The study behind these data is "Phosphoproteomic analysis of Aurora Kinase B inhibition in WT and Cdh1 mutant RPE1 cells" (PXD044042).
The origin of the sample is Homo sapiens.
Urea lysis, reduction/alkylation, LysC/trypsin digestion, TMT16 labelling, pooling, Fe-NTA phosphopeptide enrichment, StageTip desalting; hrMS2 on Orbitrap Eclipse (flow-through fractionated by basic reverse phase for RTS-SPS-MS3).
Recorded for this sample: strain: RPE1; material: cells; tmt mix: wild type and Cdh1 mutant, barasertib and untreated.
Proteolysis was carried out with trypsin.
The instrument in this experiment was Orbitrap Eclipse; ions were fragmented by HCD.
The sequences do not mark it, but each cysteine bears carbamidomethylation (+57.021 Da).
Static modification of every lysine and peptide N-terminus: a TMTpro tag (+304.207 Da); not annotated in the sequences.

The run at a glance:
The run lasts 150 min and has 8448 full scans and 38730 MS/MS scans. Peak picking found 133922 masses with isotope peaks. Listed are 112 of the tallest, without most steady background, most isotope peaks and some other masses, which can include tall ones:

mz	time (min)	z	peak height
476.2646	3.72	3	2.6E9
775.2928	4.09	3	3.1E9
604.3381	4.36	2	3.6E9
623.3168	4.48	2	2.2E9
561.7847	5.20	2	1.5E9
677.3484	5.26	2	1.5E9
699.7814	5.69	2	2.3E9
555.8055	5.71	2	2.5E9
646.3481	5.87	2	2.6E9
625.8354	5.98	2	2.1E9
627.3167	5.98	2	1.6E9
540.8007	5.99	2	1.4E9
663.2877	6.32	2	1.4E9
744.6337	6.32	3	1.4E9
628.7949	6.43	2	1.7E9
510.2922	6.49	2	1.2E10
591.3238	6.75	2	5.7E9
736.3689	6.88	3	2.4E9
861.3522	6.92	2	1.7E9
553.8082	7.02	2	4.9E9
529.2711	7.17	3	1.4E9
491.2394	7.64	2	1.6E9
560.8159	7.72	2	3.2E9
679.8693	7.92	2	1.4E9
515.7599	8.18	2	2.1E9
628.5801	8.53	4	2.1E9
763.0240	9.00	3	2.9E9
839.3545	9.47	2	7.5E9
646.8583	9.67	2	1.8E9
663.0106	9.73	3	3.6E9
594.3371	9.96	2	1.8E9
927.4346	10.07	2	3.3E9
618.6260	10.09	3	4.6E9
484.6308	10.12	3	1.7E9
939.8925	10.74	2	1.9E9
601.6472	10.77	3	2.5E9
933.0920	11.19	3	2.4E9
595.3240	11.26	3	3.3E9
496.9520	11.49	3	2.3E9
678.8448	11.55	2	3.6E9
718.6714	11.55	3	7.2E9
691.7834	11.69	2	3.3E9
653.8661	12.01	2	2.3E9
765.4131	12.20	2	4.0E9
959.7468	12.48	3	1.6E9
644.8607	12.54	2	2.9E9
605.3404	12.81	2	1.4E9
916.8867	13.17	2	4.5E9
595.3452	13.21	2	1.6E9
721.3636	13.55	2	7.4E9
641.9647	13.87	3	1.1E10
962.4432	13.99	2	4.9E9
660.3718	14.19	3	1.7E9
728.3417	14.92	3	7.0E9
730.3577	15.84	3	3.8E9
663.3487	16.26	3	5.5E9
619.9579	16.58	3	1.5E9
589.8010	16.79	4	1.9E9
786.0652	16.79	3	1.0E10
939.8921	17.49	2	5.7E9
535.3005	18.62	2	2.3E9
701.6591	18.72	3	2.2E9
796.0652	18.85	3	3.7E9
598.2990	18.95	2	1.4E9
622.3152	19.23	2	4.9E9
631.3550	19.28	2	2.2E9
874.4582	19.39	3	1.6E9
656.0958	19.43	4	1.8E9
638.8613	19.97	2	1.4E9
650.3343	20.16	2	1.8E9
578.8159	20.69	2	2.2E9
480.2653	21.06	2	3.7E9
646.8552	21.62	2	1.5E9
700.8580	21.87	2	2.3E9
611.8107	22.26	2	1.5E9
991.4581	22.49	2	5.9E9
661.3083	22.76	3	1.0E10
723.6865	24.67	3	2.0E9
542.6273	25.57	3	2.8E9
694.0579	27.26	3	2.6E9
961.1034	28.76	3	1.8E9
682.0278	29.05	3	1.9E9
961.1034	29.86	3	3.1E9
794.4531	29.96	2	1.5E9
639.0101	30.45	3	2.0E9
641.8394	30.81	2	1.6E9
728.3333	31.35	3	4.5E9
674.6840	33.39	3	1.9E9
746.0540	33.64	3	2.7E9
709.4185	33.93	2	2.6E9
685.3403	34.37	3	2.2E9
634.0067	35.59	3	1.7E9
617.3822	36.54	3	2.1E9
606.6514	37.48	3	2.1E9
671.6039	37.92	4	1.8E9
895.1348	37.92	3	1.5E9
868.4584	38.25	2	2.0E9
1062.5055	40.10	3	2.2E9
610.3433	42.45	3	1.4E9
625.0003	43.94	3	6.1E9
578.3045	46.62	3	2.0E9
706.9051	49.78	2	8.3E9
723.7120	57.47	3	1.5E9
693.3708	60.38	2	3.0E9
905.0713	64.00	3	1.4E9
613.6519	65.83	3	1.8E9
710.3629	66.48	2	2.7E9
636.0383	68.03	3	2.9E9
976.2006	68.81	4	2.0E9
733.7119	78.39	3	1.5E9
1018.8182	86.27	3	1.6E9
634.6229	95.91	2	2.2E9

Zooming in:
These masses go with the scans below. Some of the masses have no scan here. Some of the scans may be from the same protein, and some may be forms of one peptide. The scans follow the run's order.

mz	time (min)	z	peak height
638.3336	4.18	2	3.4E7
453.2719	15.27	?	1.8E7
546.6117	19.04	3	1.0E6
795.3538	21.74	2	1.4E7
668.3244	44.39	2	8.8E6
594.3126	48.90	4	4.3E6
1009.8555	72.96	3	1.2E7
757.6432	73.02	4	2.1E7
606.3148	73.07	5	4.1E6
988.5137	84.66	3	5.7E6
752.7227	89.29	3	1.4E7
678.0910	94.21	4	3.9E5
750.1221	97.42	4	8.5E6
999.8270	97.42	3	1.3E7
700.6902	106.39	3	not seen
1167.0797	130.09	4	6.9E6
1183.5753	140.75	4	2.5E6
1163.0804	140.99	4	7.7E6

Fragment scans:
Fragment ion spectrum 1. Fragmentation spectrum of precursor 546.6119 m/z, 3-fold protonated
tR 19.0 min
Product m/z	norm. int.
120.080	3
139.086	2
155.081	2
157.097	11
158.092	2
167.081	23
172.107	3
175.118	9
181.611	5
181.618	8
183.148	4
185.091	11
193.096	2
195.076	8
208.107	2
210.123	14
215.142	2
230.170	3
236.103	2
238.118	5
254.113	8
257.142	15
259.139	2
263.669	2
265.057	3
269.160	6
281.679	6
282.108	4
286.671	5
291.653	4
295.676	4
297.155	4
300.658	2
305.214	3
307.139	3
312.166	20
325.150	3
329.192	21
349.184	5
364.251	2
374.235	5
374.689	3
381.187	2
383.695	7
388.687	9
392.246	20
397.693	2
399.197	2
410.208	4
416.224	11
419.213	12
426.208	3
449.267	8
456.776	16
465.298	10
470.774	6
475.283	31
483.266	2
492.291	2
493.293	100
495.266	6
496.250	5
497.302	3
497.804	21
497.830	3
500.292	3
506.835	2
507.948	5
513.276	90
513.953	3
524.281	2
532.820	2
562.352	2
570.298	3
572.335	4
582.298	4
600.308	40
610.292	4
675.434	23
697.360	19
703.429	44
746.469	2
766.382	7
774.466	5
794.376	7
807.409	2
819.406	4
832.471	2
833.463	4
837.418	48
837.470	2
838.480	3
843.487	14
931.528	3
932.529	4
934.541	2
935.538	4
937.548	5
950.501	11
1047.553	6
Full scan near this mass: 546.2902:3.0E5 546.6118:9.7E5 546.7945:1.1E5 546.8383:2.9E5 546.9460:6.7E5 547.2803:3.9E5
Leading candidate: STPLAS[+79.9663]PSPSPGR
P(correct): 99%
Other possibilities: n/a
Protein: Protein ELYS (AHCTF1, Q8WYP5)
Annotated peaks: internal PG 155.081, internal PS-CO 157.097, y(1)-NH3 158.092, internal PS-H2O 167.081, y(1) 175.118, internal PS 185.091, y(5)²⁺ 257.142, internal S[+79.9663]P 265.057, y(6)-H2O²⁺ 291.653, y(6)²⁺ 300.658, cleaved tag 305.214, y(3)-NH3 312.166, y(3) 329.192, y(7)²⁺ 349.184, a(1) 364.251, y(8)-H3PO4²⁺ 383.695, b(1) 392.246, y(4)-NH3 399.197, y(4) 416.224, y(9)-H3PO4²⁺ 419.213, a(2) 465.298, b(2)-H2O 475.283, b(2) 493.293, y(5)-H2O 495.266, y(5)-NH3 496.250, y(5) 513.276, precursor-H3PO4³⁺ 513.953, y(11)-H3PO4²⁺ 524.281, a(3) 562.352, b(3)-H2O 572.335, y(6)-H2O 582.298, y(6) 600.308, a(4) 675.434, y(7) 697.360, b(4) 703.429, a(5) 746.469, y(8)-H3PO4 766.382, b(5) 774.466, precursor²⁺ 819.406, y(9)-H3PO4 837.418, b(6)-H3PO4 843.487, y(10)-H3PO4 950.501, y(11)-H3PO4 1047.553

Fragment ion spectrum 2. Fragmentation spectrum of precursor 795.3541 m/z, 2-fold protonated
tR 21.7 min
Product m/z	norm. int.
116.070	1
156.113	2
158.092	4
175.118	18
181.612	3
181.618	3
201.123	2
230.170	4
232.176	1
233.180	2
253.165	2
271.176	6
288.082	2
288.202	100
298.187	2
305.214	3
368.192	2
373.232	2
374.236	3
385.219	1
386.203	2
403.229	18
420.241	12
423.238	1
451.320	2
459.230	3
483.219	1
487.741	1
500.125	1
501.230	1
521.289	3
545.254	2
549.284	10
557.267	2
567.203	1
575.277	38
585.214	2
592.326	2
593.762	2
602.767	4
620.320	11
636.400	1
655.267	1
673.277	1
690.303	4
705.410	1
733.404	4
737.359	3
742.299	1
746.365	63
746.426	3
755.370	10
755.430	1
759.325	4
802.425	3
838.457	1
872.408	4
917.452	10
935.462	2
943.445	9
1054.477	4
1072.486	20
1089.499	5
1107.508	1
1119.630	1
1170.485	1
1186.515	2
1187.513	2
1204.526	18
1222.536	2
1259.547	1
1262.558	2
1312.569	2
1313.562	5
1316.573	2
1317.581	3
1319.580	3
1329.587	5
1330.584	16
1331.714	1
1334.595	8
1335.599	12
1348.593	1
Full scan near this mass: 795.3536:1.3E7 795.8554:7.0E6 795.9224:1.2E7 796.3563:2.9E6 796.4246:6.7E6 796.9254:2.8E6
Leading candidate: DEALS[+79.9663]DGDDLR
P(correct): 99%
Other possibilities: n/a
Protein: DNA repair protein complementing XP-C cells (XPC, Q01831)
Annotated peaks: y(1)-NH3 158.092, y(1) 175.118, y(2)-NH3 271.176, internal DGD 288.082, y(2) 288.202, cleaved tag 305.214, y(3)-H2O 385.219, y(3)-NH3 386.203, y(3) 403.229, b(1) 420.241, y(4)-NH3 501.230, a(2) 521.289, b(2) 549.284, y(5)-H2O 557.267, y(5) 575.277, a(3) 592.326, b(3) 620.320, y(6)-NH3 673.277, y(6) 690.303, a(4) 705.410, b(4) 733.404, precursor-H3PO4²⁺ 746.365, y(7)-H3PO4 759.325, b(5)-H3PO4 802.425, y(8)-H3PO4 872.408, b(6)-H3PO4 917.452, y(9)-H3PO4 943.445, y(10)-H3PO4 1072.486, b(8)-H3PO4 1089.499, b(9)-H3PO4 1204.526

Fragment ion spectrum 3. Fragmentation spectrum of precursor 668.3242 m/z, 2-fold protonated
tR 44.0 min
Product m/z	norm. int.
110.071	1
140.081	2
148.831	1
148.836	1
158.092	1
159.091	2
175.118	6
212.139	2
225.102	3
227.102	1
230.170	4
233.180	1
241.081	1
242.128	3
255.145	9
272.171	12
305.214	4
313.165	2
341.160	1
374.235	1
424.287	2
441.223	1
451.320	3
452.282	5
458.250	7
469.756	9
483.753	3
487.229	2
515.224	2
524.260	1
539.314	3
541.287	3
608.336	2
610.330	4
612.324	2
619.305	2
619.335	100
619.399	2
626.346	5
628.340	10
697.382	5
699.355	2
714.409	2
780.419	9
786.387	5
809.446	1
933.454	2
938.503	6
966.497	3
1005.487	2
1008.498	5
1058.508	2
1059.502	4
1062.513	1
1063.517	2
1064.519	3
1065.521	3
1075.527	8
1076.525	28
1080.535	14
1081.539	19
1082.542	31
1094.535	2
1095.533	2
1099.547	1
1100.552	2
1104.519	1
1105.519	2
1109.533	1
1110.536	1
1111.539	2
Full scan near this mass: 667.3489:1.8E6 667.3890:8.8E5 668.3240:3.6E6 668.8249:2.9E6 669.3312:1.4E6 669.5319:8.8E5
Leading candidate: FSSAT[+79.9663]WPR
P(correct): 99%
Other possibilities: n/a
Protein: Microtubule-actin cross-linking factor 1, isoforms 6/7 (MACF1, O94854)
Annotated peaks: y(1)-NH3 158.092, imm W 159.091, y(1) 175.118, y(2)-NH3 255.145, y(2) 272.171, cleaved tag 305.214, a(1) 424.287, y(3)-NH3 441.223, b(1) 452.282, y(3) 458.250, b(2) 539.314, y(4)-H3PO4 541.287, b(3)-H2O 608.336, y(5)-H3PO4 612.324, precursor-H3PO4²⁺ 619.335, b(3) 626.346, b(4) 697.382, y(6)-H3PO4 699.355, b(5)-H3PO4 780.419, y(7)-H3PO4 786.387, b(6)-H3PO4 966.497

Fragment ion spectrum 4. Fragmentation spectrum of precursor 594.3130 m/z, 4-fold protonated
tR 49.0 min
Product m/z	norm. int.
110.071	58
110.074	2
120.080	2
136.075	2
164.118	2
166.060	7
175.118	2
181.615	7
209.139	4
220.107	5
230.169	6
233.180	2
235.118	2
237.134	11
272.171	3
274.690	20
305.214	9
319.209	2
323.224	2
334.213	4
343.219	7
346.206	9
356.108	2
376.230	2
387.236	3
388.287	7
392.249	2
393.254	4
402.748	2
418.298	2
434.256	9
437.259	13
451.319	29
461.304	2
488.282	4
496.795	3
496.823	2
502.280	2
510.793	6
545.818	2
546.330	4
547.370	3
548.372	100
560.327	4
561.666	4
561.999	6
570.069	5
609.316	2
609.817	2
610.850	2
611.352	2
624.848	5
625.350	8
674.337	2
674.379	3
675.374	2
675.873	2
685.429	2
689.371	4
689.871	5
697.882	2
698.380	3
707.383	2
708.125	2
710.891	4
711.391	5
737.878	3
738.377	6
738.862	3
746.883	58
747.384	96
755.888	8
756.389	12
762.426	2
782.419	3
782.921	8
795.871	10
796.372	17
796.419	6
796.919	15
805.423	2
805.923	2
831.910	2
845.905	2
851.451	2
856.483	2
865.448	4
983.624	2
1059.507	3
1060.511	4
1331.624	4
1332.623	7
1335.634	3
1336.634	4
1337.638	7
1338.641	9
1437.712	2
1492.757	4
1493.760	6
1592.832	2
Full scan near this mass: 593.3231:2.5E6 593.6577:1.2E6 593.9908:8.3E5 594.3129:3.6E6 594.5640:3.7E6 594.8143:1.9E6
Leading candidate: ETRIS[+79.9663]FVEEDVHPK
P(correct): 99%
Other possibilities: n/a
Protein: Protein ELYS (AHCTF1, Q8WYP5)
Annotated peaks: imm H 110.071, imm F 120.080, internal VH-CO 209.139, internal HP 235.118, internal VH 237.134, y(2)²⁺ 274.690, cleaved tag 305.214, y(3)²⁺ 343.219, b(3)²⁺ 346.206, b(4)²⁺ 402.748, b(1) 434.256, b(5)-H3PO4²⁺ 437.259, y(1) 451.319, b(6)-H3PO4²⁺ 510.793, y(2) 548.372, b(7)-H3PO4²⁺ 560.327, b(7)²⁺ 609.316, b(7)²⁺ iso1 609.817, b(8)-H3PO4²⁺ 624.848, b(3)-NH3 674.379, y(3) 685.429, b(9)-H3PO4²⁺ 689.371, b(9)-H3PO4²⁺ iso1 689.871, b(10)-H3PO4²⁺ 746.883, b(10)-H3PO4²⁺ iso1 747.384, b(10)²⁺ 795.871, b(10)²⁺ iso1 796.372, b(11)-H3PO4²⁺ 796.419, b(10)-H3PO4 1492.757, b(10)-H3PO4 iso1 1493.760

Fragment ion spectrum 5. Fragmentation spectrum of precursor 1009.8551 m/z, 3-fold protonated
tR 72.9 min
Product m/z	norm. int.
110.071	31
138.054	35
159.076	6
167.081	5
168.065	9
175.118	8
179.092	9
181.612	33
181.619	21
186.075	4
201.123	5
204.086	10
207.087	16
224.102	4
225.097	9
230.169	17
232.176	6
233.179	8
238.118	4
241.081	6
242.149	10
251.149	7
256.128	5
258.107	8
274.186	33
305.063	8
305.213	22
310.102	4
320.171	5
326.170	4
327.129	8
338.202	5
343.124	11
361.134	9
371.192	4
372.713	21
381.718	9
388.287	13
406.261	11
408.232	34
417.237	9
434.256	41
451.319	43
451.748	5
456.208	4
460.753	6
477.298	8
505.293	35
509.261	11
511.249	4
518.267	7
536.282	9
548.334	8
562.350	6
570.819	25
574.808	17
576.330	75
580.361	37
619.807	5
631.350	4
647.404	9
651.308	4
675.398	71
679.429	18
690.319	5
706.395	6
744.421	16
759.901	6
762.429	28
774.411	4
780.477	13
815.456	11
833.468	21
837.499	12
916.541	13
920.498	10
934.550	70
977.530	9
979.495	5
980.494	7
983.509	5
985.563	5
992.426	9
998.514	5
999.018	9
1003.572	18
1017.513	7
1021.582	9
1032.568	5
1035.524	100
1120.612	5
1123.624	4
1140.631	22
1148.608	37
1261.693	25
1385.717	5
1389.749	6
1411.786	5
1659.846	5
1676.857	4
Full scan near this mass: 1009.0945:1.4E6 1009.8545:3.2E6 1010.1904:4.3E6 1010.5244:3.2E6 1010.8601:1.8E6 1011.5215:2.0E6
Leading candidate: EAAVSASDILQESAIHS[+79.9663]PGTVEK
P(correct): 99%
Other possibilities: n/a
Protein: Protein CUSTOS (CUSTOS, Q96C57)
Annotated peaks: imm H 110.071, internal SA 159.076, internal TV 201.123, internal PGT-H2O 238.118, internal LQ 242.149, internal IH 251.149, internal PGT 256.128, internal QE 258.107, internal HS[+79.9663] 305.063, cleaved tag 305.213, internal SASD 361.134, internal LQE 371.192, a(1) 406.261, b(1) 434.256, y(1) 451.319, a(2) 477.298, b(2) 505.293, a(3) 548.334, y(2)-H2O 562.350, y(8)-H3PO4²⁺ 570.819, b(3) 576.330, y(2) 580.361, y(8)²⁺ 619.807, a(4) 647.404, b(4) 675.398, y(3) 679.429, y(11)-H3PO4²⁺ 706.395, b(5)-H2O 744.421, b(5) 762.429, y(4) 780.477, b(6)-H2O 815.456, b(6) 833.468, y(5) 837.499, y(6)-H2O 916.541, b(7) 920.498, y(6) 934.550, b(17)-H3PO4²⁺ 998.514, b(17)-H3PO4²⁺ iso1 999.018, y(7)-H3PO4 1003.572, b(8)-H2O 1017.513, b(8) 1035.524, a(9) 1120.612, y(8)-H3PO4 1140.631, b(9) 1148.608, b(10) 1261.693, b(11) 1389.749, y(11)-H3PO4 1411.786, b(14)-NH3 1659.846, b(14) 1676.857

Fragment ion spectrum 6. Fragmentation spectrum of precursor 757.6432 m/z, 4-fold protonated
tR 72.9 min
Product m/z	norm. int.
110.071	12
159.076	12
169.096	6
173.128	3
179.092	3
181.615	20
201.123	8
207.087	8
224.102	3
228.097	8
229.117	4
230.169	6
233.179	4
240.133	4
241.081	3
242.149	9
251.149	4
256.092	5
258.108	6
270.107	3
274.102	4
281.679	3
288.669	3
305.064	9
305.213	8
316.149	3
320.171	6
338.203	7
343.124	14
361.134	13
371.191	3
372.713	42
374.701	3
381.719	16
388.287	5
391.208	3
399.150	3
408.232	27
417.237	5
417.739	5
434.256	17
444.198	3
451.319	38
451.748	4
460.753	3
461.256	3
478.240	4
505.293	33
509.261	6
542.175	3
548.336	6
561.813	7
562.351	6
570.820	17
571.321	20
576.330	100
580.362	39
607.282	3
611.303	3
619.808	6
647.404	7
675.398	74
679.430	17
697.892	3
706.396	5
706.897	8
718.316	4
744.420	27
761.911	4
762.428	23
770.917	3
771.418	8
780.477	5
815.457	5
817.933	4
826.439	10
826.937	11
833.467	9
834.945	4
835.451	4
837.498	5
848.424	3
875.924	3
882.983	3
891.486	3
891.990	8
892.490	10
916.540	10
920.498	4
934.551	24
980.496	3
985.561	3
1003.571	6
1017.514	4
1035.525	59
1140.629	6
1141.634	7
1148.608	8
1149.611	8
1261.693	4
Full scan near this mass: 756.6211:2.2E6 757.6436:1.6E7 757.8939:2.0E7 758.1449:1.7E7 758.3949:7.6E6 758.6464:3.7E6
The same neutral mass as scan 5, in a different charge state and at about the same time. The peaks in common include scan 5's b(10), y(1), y(2), y(3), y(4), y(5), y(6) and y(8)²⁺.
Leading candidate: EAAVSASDILQESAIHS[+79.9663]PGTVEK
P(correct): 99%
Other possibilities: n/a
Protein: Protein CUSTOS (CUSTOS, Q96C57)
Annotated peaks: imm H 110.071, internal SA 159.076, internal TV-CO 173.128, internal TV 201.123, internal DI 229.117, internal LQ 242.149, internal IH 251.149, internal ASD-H2O 256.092, internal QE 258.108, internal ASD 274.102, y(2)-H2O²⁺ 281.679, internal HS[+79.9663] 305.064, cleaved tag 305.213, internal SDI 316.149, internal SASD 361.134, internal LQE 371.191, b(1) 434.256, y(1) 451.319, b(2) 505.293, a(3) 548.336, y(2)-H2O 562.351, y(8)-H3PO4²⁺ 570.820, y(8)-H3PO4²⁺ iso1 571.321, b(3) 576.330, y(2) 580.362, y(8)²⁺ 619.808, a(4) 647.404, b(4) 675.398, y(3) 679.430, y(11)-H3PO4²⁺ 706.396, y(11)-H3PO4²⁺ iso1 706.897, b(5)-H2O 744.420, b(5) 762.428, y(12)-H3PO4²⁺ 770.917, y(4) 780.477, b(6)-H2O 815.457, b(6) 833.467, y(13)-H3PO4²⁺ 834.945, y(13)-H3PO4²⁺ iso1 835.451, y(5) 837.498, y(14)-H3PO4²⁺ 891.486, y(6)-H2O 916.540, b(7) 920.498, y(6) 934.551, y(7)-H3PO4 1003.571, b(8)-H2O 1017.514, b(8) 1035.525, y(8)-H3PO4 1140.629, y(8)-H3PO4 iso1 1141.634, b(9) 1148.608, b(9) iso1 1149.611, b(10) 1261.693

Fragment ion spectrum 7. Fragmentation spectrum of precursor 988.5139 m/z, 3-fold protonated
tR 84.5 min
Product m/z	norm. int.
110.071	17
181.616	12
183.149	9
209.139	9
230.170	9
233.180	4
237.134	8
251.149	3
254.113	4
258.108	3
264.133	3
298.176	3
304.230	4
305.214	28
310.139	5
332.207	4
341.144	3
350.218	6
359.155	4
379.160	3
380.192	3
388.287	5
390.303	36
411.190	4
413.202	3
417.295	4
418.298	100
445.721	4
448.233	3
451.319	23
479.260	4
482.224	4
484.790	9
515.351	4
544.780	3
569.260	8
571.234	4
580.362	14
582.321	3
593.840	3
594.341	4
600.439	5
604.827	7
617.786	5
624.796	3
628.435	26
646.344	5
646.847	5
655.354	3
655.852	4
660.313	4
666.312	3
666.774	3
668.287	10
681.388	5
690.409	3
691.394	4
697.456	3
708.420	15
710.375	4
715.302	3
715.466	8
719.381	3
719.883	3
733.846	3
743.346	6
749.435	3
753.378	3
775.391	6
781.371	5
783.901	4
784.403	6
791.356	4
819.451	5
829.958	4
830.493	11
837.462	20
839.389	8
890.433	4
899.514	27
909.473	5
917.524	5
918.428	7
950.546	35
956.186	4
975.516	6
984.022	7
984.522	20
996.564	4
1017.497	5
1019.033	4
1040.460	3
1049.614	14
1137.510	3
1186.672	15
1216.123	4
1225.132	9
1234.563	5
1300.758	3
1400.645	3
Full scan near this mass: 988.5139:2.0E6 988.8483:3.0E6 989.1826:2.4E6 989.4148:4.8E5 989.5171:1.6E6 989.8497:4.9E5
Leading candidate: LPISDS[+79.9663]PPDTQEIHVIEQEK
P(correct): 95%
Other possibilities: n/a
Protein: Protein ELYS (AHCTF1, Q8WYP5)
Annotated peaks: imm H 110.071, internal HV-CO 209.139, internal HV 237.134, internal IH 251.149, internal QE 258.108, internal PIS 298.176, cleaved tag 305.214, internal PPD 310.139, internal TQE-H2O 341.144, internal IHV 350.218, internal TQE 359.155, internal EIH 380.192, a(1) 390.303, internal PPDT 411.190, internal PISD 413.202, b(1) 418.298, y(1) 451.319, internal EIHV 479.260, b(2) 515.351, internal PDTQE 571.234, y(2) 580.362, y(7)²⁺ 593.840, y(7)²⁺ iso1 594.341, a(3) 600.439, b(3) 628.435, internal PPDTQE 668.287, y(3)-H2O 690.409, y(3)-NH3 691.394, b(4)-H2O 697.456, y(3) 708.420, b(4) 715.466, y(4)-H2O 819.451, b(5) 830.493, y(4) 837.462, b(6)-H3PO4 899.514, y(5) 950.546, y(14)-NH3²⁺ 975.516, y(14)²⁺ 984.022, b(7)-H3PO4 996.564, y(6) 1049.614, y(7) 1186.672

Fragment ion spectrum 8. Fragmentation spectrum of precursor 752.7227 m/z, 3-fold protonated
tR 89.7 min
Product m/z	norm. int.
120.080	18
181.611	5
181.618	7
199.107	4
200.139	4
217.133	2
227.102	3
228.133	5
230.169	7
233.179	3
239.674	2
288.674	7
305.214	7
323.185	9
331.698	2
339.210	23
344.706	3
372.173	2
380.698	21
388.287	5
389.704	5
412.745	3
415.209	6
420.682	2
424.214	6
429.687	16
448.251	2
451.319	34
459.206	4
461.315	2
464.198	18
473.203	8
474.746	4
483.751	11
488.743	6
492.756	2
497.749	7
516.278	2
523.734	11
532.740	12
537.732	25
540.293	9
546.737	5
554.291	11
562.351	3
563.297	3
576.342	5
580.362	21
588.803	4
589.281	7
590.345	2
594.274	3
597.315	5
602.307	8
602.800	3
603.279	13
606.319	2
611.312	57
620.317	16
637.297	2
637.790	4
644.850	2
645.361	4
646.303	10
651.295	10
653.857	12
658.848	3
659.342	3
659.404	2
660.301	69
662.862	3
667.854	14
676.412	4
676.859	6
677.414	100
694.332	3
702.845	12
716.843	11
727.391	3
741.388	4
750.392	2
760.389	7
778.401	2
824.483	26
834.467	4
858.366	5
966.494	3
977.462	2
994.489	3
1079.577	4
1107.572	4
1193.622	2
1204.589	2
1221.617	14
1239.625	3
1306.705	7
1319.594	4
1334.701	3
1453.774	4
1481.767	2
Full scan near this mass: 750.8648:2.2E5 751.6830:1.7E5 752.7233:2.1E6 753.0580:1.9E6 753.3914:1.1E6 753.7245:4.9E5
Leading candidate: RDS[+79.9663]DSFLNIFPEK
P(correct): 99%
Other possibilities: n/a
Protein: Microtubule-actin cross-linking factor 1, isoforms 6/7 (MACF1, O94854)
Annotated peaks: imm F 120.080, internal PE-CO 199.107, internal LN-CO 200.139, internal PE 227.102, internal LN 228.133, b(2)²⁺ 288.674, cleaved tag 305.214, b(3)-H3PO4²⁺ 323.185, y(3)²⁺ 339.210, b(3)²⁺ 372.173, b(4)-H3PO4²⁺ 380.698, y(4)²⁺ 412.745, b(4)-H2O²⁺ 420.682, b(5)-H3PO4²⁺ 424.214, b(4)²⁺ 429.687, y(1) 451.319, b(1) 461.315, b(5)-H2O²⁺ 464.198, b(5)²⁺ 473.203, b(6)-H3PO4²⁺ 497.749, b(6)-H2O²⁺ 537.732, b(6)²⁺ 546.737, b(7)-H3PO4²⁺ 554.291, y(2)-H2O 562.351, b(2) 576.342, y(2) 580.362, b(7)-H2O²⁺ 594.274, b(7)²⁺ 603.279, b(8)-H3PO4²⁺ 611.312, b(3)-H3PO4 645.361, b(8)-H2O²⁺ 651.295, y(3)-H2O 659.404, b(8)²⁺ 660.301, b(9)-H3PO4²⁺ 667.854, y(3) 677.414, b(9)²⁺ 716.843, b(10)-H3PO4²⁺ 741.388, b(4)-H3PO4 760.389, y(4) 824.483, b(4) 858.366, b(6)-H3PO4 994.489, b(7)-H3PO4 1107.572, b(8)-H3PO4 1221.617, b(8) 1319.594, b(9)-H3PO4 1334.701, b(10)-H3PO4 1481.767

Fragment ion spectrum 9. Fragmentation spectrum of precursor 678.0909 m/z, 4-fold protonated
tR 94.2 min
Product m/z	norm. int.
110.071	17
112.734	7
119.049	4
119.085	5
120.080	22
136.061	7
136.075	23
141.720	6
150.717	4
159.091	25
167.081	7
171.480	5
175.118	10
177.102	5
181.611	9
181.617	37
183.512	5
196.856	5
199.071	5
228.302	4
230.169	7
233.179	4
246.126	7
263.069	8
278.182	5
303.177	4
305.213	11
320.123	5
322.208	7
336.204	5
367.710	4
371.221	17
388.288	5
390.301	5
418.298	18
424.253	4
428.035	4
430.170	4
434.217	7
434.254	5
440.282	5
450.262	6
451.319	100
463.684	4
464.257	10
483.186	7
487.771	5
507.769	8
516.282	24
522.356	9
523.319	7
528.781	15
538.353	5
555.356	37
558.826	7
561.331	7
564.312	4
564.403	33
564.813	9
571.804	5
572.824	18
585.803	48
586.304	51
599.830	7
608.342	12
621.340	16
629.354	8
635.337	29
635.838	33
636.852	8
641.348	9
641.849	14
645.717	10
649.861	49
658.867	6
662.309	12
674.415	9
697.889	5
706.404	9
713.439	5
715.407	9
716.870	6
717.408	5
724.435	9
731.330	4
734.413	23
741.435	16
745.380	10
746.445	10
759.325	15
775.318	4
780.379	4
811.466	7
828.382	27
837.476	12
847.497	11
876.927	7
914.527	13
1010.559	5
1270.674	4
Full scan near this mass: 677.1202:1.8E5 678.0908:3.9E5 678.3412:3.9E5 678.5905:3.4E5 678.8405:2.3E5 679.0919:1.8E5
Leading candidate: IHWWENVYGFDM[+15.9949]SCIK
P(correct): 99%
Other possibilities: n/a
Protein: Isoform 3 of Protein arginine N-methyltransferase 1 (PRMT1, Q99873-3) (or a close relative)
Annotated peaks: imm H 110.071, imm F 120.080, imm Y 136.075, imm W 159.091, b(2)²⁺ 278.182, cleaved tag 305.213, internal GFD 320.123, b(3)²⁺ 371.221, a(1) 390.301, b(1) 418.298, internal WEN 430.170, y(1) 451.319, b(4)²⁺ 464.257, internal YGFD 483.186, b(5)²⁺ 528.781, b(2) 555.356, y(2) 564.403, b(6)²⁺ 585.803, b(6)²⁺ iso1 586.304, b(7)²⁺ 635.337, b(7)²⁺ iso1 635.838, a(3) 713.439, b(8)²⁺ 716.870, y(3) 724.435, b(3) 741.435, b(9)²⁺ 745.380, y(4) 811.466

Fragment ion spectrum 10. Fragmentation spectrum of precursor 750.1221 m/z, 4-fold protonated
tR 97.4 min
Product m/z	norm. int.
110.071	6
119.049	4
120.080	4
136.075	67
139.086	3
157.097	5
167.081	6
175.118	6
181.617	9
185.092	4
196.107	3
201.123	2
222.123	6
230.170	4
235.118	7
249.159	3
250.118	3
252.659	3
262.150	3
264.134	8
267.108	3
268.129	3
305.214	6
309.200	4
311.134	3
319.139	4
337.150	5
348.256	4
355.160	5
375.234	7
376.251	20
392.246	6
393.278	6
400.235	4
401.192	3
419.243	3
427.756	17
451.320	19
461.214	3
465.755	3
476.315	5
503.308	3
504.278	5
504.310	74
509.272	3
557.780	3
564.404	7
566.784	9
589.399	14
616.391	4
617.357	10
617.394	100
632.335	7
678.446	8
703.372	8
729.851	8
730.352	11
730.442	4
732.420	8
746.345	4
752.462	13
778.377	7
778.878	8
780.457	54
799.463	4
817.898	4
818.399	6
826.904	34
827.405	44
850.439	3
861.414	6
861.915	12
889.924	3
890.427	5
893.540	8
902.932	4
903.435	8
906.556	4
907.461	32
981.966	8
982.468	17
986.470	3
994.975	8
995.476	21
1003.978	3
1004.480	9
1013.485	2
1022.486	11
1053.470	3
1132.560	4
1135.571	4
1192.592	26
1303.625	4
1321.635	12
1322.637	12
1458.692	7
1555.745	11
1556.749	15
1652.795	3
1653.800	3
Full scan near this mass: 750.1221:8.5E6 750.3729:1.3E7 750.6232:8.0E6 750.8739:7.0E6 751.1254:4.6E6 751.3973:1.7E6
Leading candidate: AQLYLPSTS[+79.9663]PPHEGLDGFAQELSR
P(correct): 90%
Other possibilities: AQLYLPS[+79.9663]TSPPHEGLDGFAQELSR (confidence 5%)
Protein: Centrobin (CNTROB, Q8N137)
Annotated peaks (best match): imm H 110.071, imm F 120.080, imm Y 136.075, internal PS-CO 157.097, internal PS-H2O 167.081, y(1) 175.118, internal PS 185.092, internal LS 201.123, internal PH 235.118, y(2) 262.150, internal HE 267.108, cleaved tag 305.214, a(1) 348.256, y(3) 375.234, b(1) 376.251, internal PPHE 461.214, a(2) 476.315, y(4) 504.278, b(2) 504.310, a(3) 589.399, b(3) 617.394, y(5) 632.335, y(6) 703.372, y(13)²⁺ 729.851, y(13)²⁺ iso1 730.352, a(4) 752.462, y(14)²⁺ 778.377, y(14)²⁺ iso1 778.878, b(4) 780.457, y(15)-H2O²⁺ 817.898, y(15)-H2O²⁺ iso1 818.399, y(15)²⁺ 826.904, y(15)²⁺ iso1 827.405, y(7) 850.439, y(16)-H3PO4²⁺ 861.414, y(16)-H3PO4²⁺ iso1 861.915, y(8)-NH3 890.427, b(5) 893.540, b(13)²⁺ 903.435, y(8) 907.461, y(19)-H3PO4²⁺ 1003.978, y(9)-H2O 1004.480, y(9) 1022.486, y(10) 1135.571, y(11) 1192.592, y(12)-H2O 1303.625, y(12) 1321.635, y(12) iso1 1322.637, y(13) 1458.692, y(14) 1555.745, y(14) iso1 1556.749, y(15) 1652.795, y(15) iso1 1653.800

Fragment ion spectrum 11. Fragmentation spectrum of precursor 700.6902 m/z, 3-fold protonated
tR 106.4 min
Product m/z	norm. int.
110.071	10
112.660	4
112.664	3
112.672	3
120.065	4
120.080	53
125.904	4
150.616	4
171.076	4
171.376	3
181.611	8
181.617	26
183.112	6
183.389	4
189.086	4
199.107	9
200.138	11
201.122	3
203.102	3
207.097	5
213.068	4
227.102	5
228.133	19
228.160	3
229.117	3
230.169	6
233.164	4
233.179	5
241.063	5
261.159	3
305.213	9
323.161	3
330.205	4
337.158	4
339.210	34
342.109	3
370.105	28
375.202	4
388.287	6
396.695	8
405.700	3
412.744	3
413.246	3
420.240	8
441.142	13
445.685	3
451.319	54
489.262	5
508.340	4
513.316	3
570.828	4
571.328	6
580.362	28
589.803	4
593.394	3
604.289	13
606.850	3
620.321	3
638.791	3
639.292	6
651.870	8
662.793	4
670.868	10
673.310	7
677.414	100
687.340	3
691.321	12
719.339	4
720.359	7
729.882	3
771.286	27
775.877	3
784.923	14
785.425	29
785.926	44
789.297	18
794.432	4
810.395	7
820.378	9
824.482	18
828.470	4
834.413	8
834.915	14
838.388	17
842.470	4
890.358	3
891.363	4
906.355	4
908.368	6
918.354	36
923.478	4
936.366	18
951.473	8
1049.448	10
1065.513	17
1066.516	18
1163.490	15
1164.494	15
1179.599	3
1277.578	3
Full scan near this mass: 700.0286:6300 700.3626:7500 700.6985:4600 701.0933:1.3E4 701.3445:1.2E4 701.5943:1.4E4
Compared with scan 8, the neutral mass is about 156.10 Da lighter. Shared peaks include scan 8's y(1), y(2), y(3), y(3)²⁺, y(4) and y(4)²⁺. Shifted by that mass: scan 8's b(2) to 420.240 (b(1) here), b(8) to 1163.490 (b(7) here).
Leading candidate: DS[+79.9663]DSFLNIFPEK
P(correct): 99%
Other possibilities: n/a
Protein: Microtubule-actin cross-linking factor 1, isoforms 6/7 (MACF1, O94854)
Annotated peaks: imm F 120.080, internal PE-CO 199.107, internal LN-CO 200.138, internal PE 227.102, internal LN 228.133, internal FL-CO 233.164, internal FL 261.159, cleaved tag 305.213, y(3)-H2O²⁺ 330.205, y(3)²⁺ 339.210, internal FLN 375.202, y(4)²⁺ 412.744, b(1) 420.240, y(1) 451.319, b(2)-H3PO4 489.262, y(2) 580.362, b(3)-H3PO4 604.289, y(3) 677.414, b(4)-H3PO4 691.321, b(4)-H2O 771.286, b(4) 789.297, y(4) 824.482, b(5)-H3PO4 838.388, a(5) 908.368, b(5)-H2O 918.354, b(5) 936.366, b(6)-H3PO4 951.473, b(6) 1049.448, b(7)-H3PO4 1065.513, b(7)-H3PO4 iso1 1066.516, b(7) 1163.490, b(7) iso1 1164.494

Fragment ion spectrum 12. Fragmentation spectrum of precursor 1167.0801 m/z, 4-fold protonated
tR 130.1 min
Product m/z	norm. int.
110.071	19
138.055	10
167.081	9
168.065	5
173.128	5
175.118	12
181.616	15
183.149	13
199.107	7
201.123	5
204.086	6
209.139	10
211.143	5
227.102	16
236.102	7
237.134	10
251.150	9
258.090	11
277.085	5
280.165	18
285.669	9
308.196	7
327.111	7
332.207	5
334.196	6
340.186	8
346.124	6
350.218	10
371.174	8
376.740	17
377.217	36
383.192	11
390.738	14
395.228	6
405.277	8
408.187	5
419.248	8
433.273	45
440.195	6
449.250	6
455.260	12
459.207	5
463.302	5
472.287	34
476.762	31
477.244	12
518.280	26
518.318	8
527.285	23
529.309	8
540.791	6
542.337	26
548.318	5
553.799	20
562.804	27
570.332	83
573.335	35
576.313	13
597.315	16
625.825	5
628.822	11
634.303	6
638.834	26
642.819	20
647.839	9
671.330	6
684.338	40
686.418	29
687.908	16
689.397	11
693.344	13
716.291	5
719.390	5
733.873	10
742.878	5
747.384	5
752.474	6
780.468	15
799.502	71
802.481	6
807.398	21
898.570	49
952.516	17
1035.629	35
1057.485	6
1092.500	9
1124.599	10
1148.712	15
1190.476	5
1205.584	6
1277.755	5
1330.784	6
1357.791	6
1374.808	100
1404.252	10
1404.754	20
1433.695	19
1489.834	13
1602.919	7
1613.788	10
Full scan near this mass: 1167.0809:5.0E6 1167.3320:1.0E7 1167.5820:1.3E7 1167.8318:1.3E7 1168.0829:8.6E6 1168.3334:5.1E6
Leading candidate: QHPLGDTACTVEM[+15.9949]PPLS[+79.9663]PCLSEELLDPELHVLITPSLR
P(correct): 80%
Other possibilities: QHPLGDTACTVEM[+15.9949]PPLSPCLS[+79.9663]EELLDPELHVLITPSLR (confidence 20%)
Protein: Microtubule-actin cross-linking factor 1, isoforms 6/7 (MACF1, O94854)
Annotated peaks (best match): imm H 110.071, internal TV-CO 173.128, y(1) 175.118, internal PL-CO 183.149, internal TP 199.107, internal TV 201.123, internal HV-CO 209.139, internal PL 211.143, internal PE 227.102, internal HV 237.134, internal LH 251.150, internal PC 258.090, internal EM[+15.9949] 277.085, b(2)²⁺ 285.669, internal PPL 308.196, b(3)²⁺ 334.196, internal PEL 340.186, internal SEE 346.124, internal LHV 350.218, internal PCL 371.174, internal PLGD 383.192, b(4)²⁺ 390.738, a(1) 405.277, b(5)²⁺ 419.248, b(1) 433.273, y(4)-NH3 455.260, internal LSEE 459.207, internal LHVL 463.302, y(4) 472.287, b(6)²⁺ 476.762, internal PELH 477.244, b(7)-H2O²⁺ 518.280, y(9)²⁺ 518.318, b(7)²⁺ 527.285, a(2) 542.337, b(8)-H2O²⁺ 553.799, b(8)²⁺ 562.804, b(2) 570.332, y(5) 573.335, internal PELHV 576.313, b(9)-NH3²⁺ 634.303, b(9)²⁺ 642.819, b(10)-H2O²⁺ 684.338, y(6) 686.418, y(12)²⁺ 687.908, internal PELHVL 689.397, b(10)²⁺ 693.344, internal PCLSEE 716.291, b(11)-H2O²⁺ 733.873, b(11)²⁺ 742.878, a(4) 752.474, b(4) 780.468, y(7) 799.502, b(12)²⁺ 807.398, y(8) 898.570, b(6) 952.516, y(9) 1035.629, b(8) 1124.599, y(10) 1148.712, y(11) 1277.755, y(12)-NH3 1357.791, y(12) 1374.808, y(25)-H3PO4²⁺ 1404.252, y(25)-H3PO4²⁺ iso1 1404.754, y(13) 1489.834, y(14) 1602.919, b(12) 1613.788

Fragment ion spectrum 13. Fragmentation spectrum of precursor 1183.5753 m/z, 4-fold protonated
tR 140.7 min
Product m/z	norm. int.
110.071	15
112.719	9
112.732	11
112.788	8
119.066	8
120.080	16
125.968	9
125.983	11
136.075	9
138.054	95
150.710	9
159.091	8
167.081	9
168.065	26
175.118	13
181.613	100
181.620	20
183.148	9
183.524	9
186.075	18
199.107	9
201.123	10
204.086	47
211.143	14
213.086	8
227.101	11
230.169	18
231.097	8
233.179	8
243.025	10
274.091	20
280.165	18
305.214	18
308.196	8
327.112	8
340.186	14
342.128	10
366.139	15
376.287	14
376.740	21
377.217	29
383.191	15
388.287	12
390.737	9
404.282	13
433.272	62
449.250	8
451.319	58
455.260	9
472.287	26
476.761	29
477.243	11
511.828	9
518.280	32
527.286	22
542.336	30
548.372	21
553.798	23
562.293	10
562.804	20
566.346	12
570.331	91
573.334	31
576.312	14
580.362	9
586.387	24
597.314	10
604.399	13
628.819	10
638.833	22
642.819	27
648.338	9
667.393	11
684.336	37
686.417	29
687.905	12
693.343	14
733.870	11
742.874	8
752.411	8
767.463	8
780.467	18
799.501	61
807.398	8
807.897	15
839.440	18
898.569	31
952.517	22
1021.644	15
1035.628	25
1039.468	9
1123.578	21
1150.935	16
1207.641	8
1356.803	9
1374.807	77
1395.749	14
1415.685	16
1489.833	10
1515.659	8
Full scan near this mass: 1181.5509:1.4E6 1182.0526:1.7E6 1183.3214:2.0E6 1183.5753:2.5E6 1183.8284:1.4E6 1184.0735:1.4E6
Leading candidate: QHPLGDTACTVEMPPLS[+79.9663]PCLS[+79.9663]EELLDPELHVLITPSLR picked at isotope +2
P(correct): 90%
Other possibilities: n/a
Protein: Microtubule-actin cross-linking factor 1, isoforms 6/7 (MACF1, O94854)
Annotated peaks: imm H 110.071, y(1) 175.118, internal PL-CO 183.148, internal TP 199.107, internal TV 201.123, internal PL 211.143, internal DP 213.086, internal PE 227.101, cleaved tag 305.214, internal PPL 308.196, internal PEL 340.186, internal DPE 342.128, internal PLGD 383.191, b(4)²⁺ 390.737, b(1) 433.272, y(4)-NH3 455.260, y(4) 472.287, b(6)²⁺ 476.761, internal PELH 477.243, b(7)-H2O²⁺ 518.280, b(7)²⁺ 527.286, a(2) 542.336, b(8)-H2O²⁺ 553.798, b(8)²⁺ 562.804, y(10)-NH3²⁺ 566.346, b(2) 570.331, y(5) 573.334, internal PELHV 576.312, b(9)²⁺ 642.819, b(10)-H2O²⁺ 684.336, y(6) 686.417, y(12)²⁺ 687.905, b(10)²⁺ 693.343, b(11)-H2O²⁺ 733.870, b(11)²⁺ 742.874, b(4) 780.467, y(7) 799.501, b(12)²⁺ 807.398, b(12)²⁺ iso1 807.897, y(8) 898.569, b(6) 952.517, y(9) 1035.628, y(12)-H2O 1356.803, y(12) 1374.807, y(13) 1489.833

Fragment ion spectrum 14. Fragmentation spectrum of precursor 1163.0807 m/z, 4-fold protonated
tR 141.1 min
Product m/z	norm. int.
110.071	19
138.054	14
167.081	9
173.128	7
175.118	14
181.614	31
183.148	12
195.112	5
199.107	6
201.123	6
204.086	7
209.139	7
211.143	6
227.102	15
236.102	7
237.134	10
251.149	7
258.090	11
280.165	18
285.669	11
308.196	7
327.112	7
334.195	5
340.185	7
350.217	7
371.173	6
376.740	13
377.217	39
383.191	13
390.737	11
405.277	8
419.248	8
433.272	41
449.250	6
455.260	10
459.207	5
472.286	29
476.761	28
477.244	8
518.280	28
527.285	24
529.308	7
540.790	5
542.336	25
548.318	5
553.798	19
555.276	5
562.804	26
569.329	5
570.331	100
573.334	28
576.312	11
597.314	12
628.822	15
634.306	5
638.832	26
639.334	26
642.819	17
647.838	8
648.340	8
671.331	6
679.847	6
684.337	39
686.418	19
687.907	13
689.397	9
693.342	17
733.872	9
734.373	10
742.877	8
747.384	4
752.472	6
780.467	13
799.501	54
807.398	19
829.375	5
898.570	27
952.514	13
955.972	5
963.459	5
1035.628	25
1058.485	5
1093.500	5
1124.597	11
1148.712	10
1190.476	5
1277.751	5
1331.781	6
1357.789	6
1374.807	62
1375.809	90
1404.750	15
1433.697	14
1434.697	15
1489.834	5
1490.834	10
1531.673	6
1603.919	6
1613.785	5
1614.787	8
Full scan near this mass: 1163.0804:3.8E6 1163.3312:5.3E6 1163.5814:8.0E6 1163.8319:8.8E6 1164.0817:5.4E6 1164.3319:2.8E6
Leading candidate: QHPLGDTACTVEMPPLS[+79.9663]PCLSEELLDPELHVLITPSLR
P(correct): 80%
Other possibilities: QHPLGDTACTVEMPPLSPCLS[+79.9663]EELLDPELHVLITPSLR (confidence 20%)
Protein: Microtubule-actin cross-linking factor 1, isoforms 6/7 (MACF1, O94854)
Annotated peaks (best match): imm H 110.071, internal TV-CO 173.128, y(1) 175.118, internal PL-CO 183.148, internal PP 195.112, internal TP 199.107, internal TV 201.123, internal HV-CO 209.139, internal PL 211.143, internal PE 227.102, internal HV 237.134, internal LH 251.149, internal PC 258.090, b(2)²⁺ 285.669, internal PPL 308.196, b(3)²⁺ 334.195, internal PEL 340.185, internal LHV 350.217, internal PCL 371.173, internal PLGD 383.191, b(4)²⁺ 390.737, a(1) 405.277, b(5)²⁺ 419.248, b(1) 433.272, y(4)-NH3 455.260, internal LSEE 459.207, y(4) 472.286, b(6)²⁺ 476.761, internal PELH 477.244, b(7)-H2O²⁺ 518.280, b(7)²⁺ 527.285, a(2) 542.336, b(8)-H2O²⁺ 553.798, internal PLGDTA 555.276, b(8)²⁺ 562.804, b(2) 570.331, y(5) 573.334, internal PELHV 576.312, b(9)-NH3²⁺ 634.306, b(9)²⁺ 642.819, b(10)-H2O²⁺ 684.337, y(6) 686.418, y(12)²⁺ 687.907, internal PELHVL 689.397, b(10)²⁺ 693.342, b(11)-H2O²⁺ 733.872, b(11)-H2O²⁺ iso1 734.373, b(11)²⁺ 742.877, a(4) 752.472, b(4) 780.467, y(7) 799.501, b(12)²⁺ 807.398, y(8) 898.570, b(6) 952.514, y(9) 1035.628, b(8) 1124.597, y(10) 1148.712, y(11) 1277.751, y(12)-NH3 1357.789, y(12) 1374.807, y(12) iso1 1375.809, y(13) 1489.834, b(12) 1613.785, b(12) iso1 1614.787

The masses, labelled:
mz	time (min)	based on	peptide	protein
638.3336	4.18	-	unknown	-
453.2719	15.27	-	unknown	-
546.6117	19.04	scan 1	STPLAS[+79.9663]PSPSPGR	AHCTF1
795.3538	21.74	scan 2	DEALS[+79.9663]DGDDLR	XPC
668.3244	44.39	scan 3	FSSAT[+79.9663]WPR	MACF1
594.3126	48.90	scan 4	ETRIS[+79.9663]FVEEDVHPK	AHCTF1
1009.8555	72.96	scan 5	EAAVSASDILQESAIHS[+79.9663]PGTVEK	CUSTOS
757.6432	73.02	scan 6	EAAVSASDILQESAIHS[+79.9663]PGTVEK	CUSTOS
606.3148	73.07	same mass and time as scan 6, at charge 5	EAAVSASDILQESAIHS[+79.9663]PGTVEK	CUSTOS
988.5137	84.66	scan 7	LPISDS[+79.9663]PPDTQEIHVIEQEK	AHCTF1
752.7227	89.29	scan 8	RDS[+79.9663]DSFLNIFPEK	MACF1
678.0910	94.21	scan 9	IHWWENVYGFDM[+15.9949]SCIK	PRMT1 (or a close relative)
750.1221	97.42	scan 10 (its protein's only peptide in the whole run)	AQLYLPSTS[+79.9663]PPHEGLDGFAQELSR (site uncertain)	CNTROB (rests on one peptide)
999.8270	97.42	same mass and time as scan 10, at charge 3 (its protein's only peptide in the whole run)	AQLYLPSTS[+79.9663]PPHEGLDGFAQELSR (site uncertain)	CNTROB (rests on one peptide)
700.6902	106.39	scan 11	DS[+79.9663]DSFLNIFPEK	MACF1
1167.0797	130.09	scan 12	QHPLGDTACTVEM[+15.9949]PPLS[+79.9663]PCLSEELLDPELHVLITPSLR (site uncertain)	MACF1
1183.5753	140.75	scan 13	QHPLGDTACTVEMPPLS[+79.9663]PCLS[+79.9663]EELLDPELHVLITPSLR picked at isotope +2	MACF1
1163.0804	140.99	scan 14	QHPLGDTACTVEMPPLS[+79.9663]PCLSEELLDPELHVLITPSLR (site uncertain)	MACF1

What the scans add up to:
- Scans 1, 4 and 7: 3 peptides of Protein ELYS (AHCTF1, Q8WYP5). These scans cover residues 1209-1221, 1228-1241 and 1508-1527 of its 2266 residues.
- Scans 3, 8, 11, 12, 13 and 14: 4 peptides of Microtubule-actin cross-linking factor 1, isoforms 6/7 (MACF1, O94854). These scans cover residues 254-261, 275-312 and 800-812 of its 3515 residues.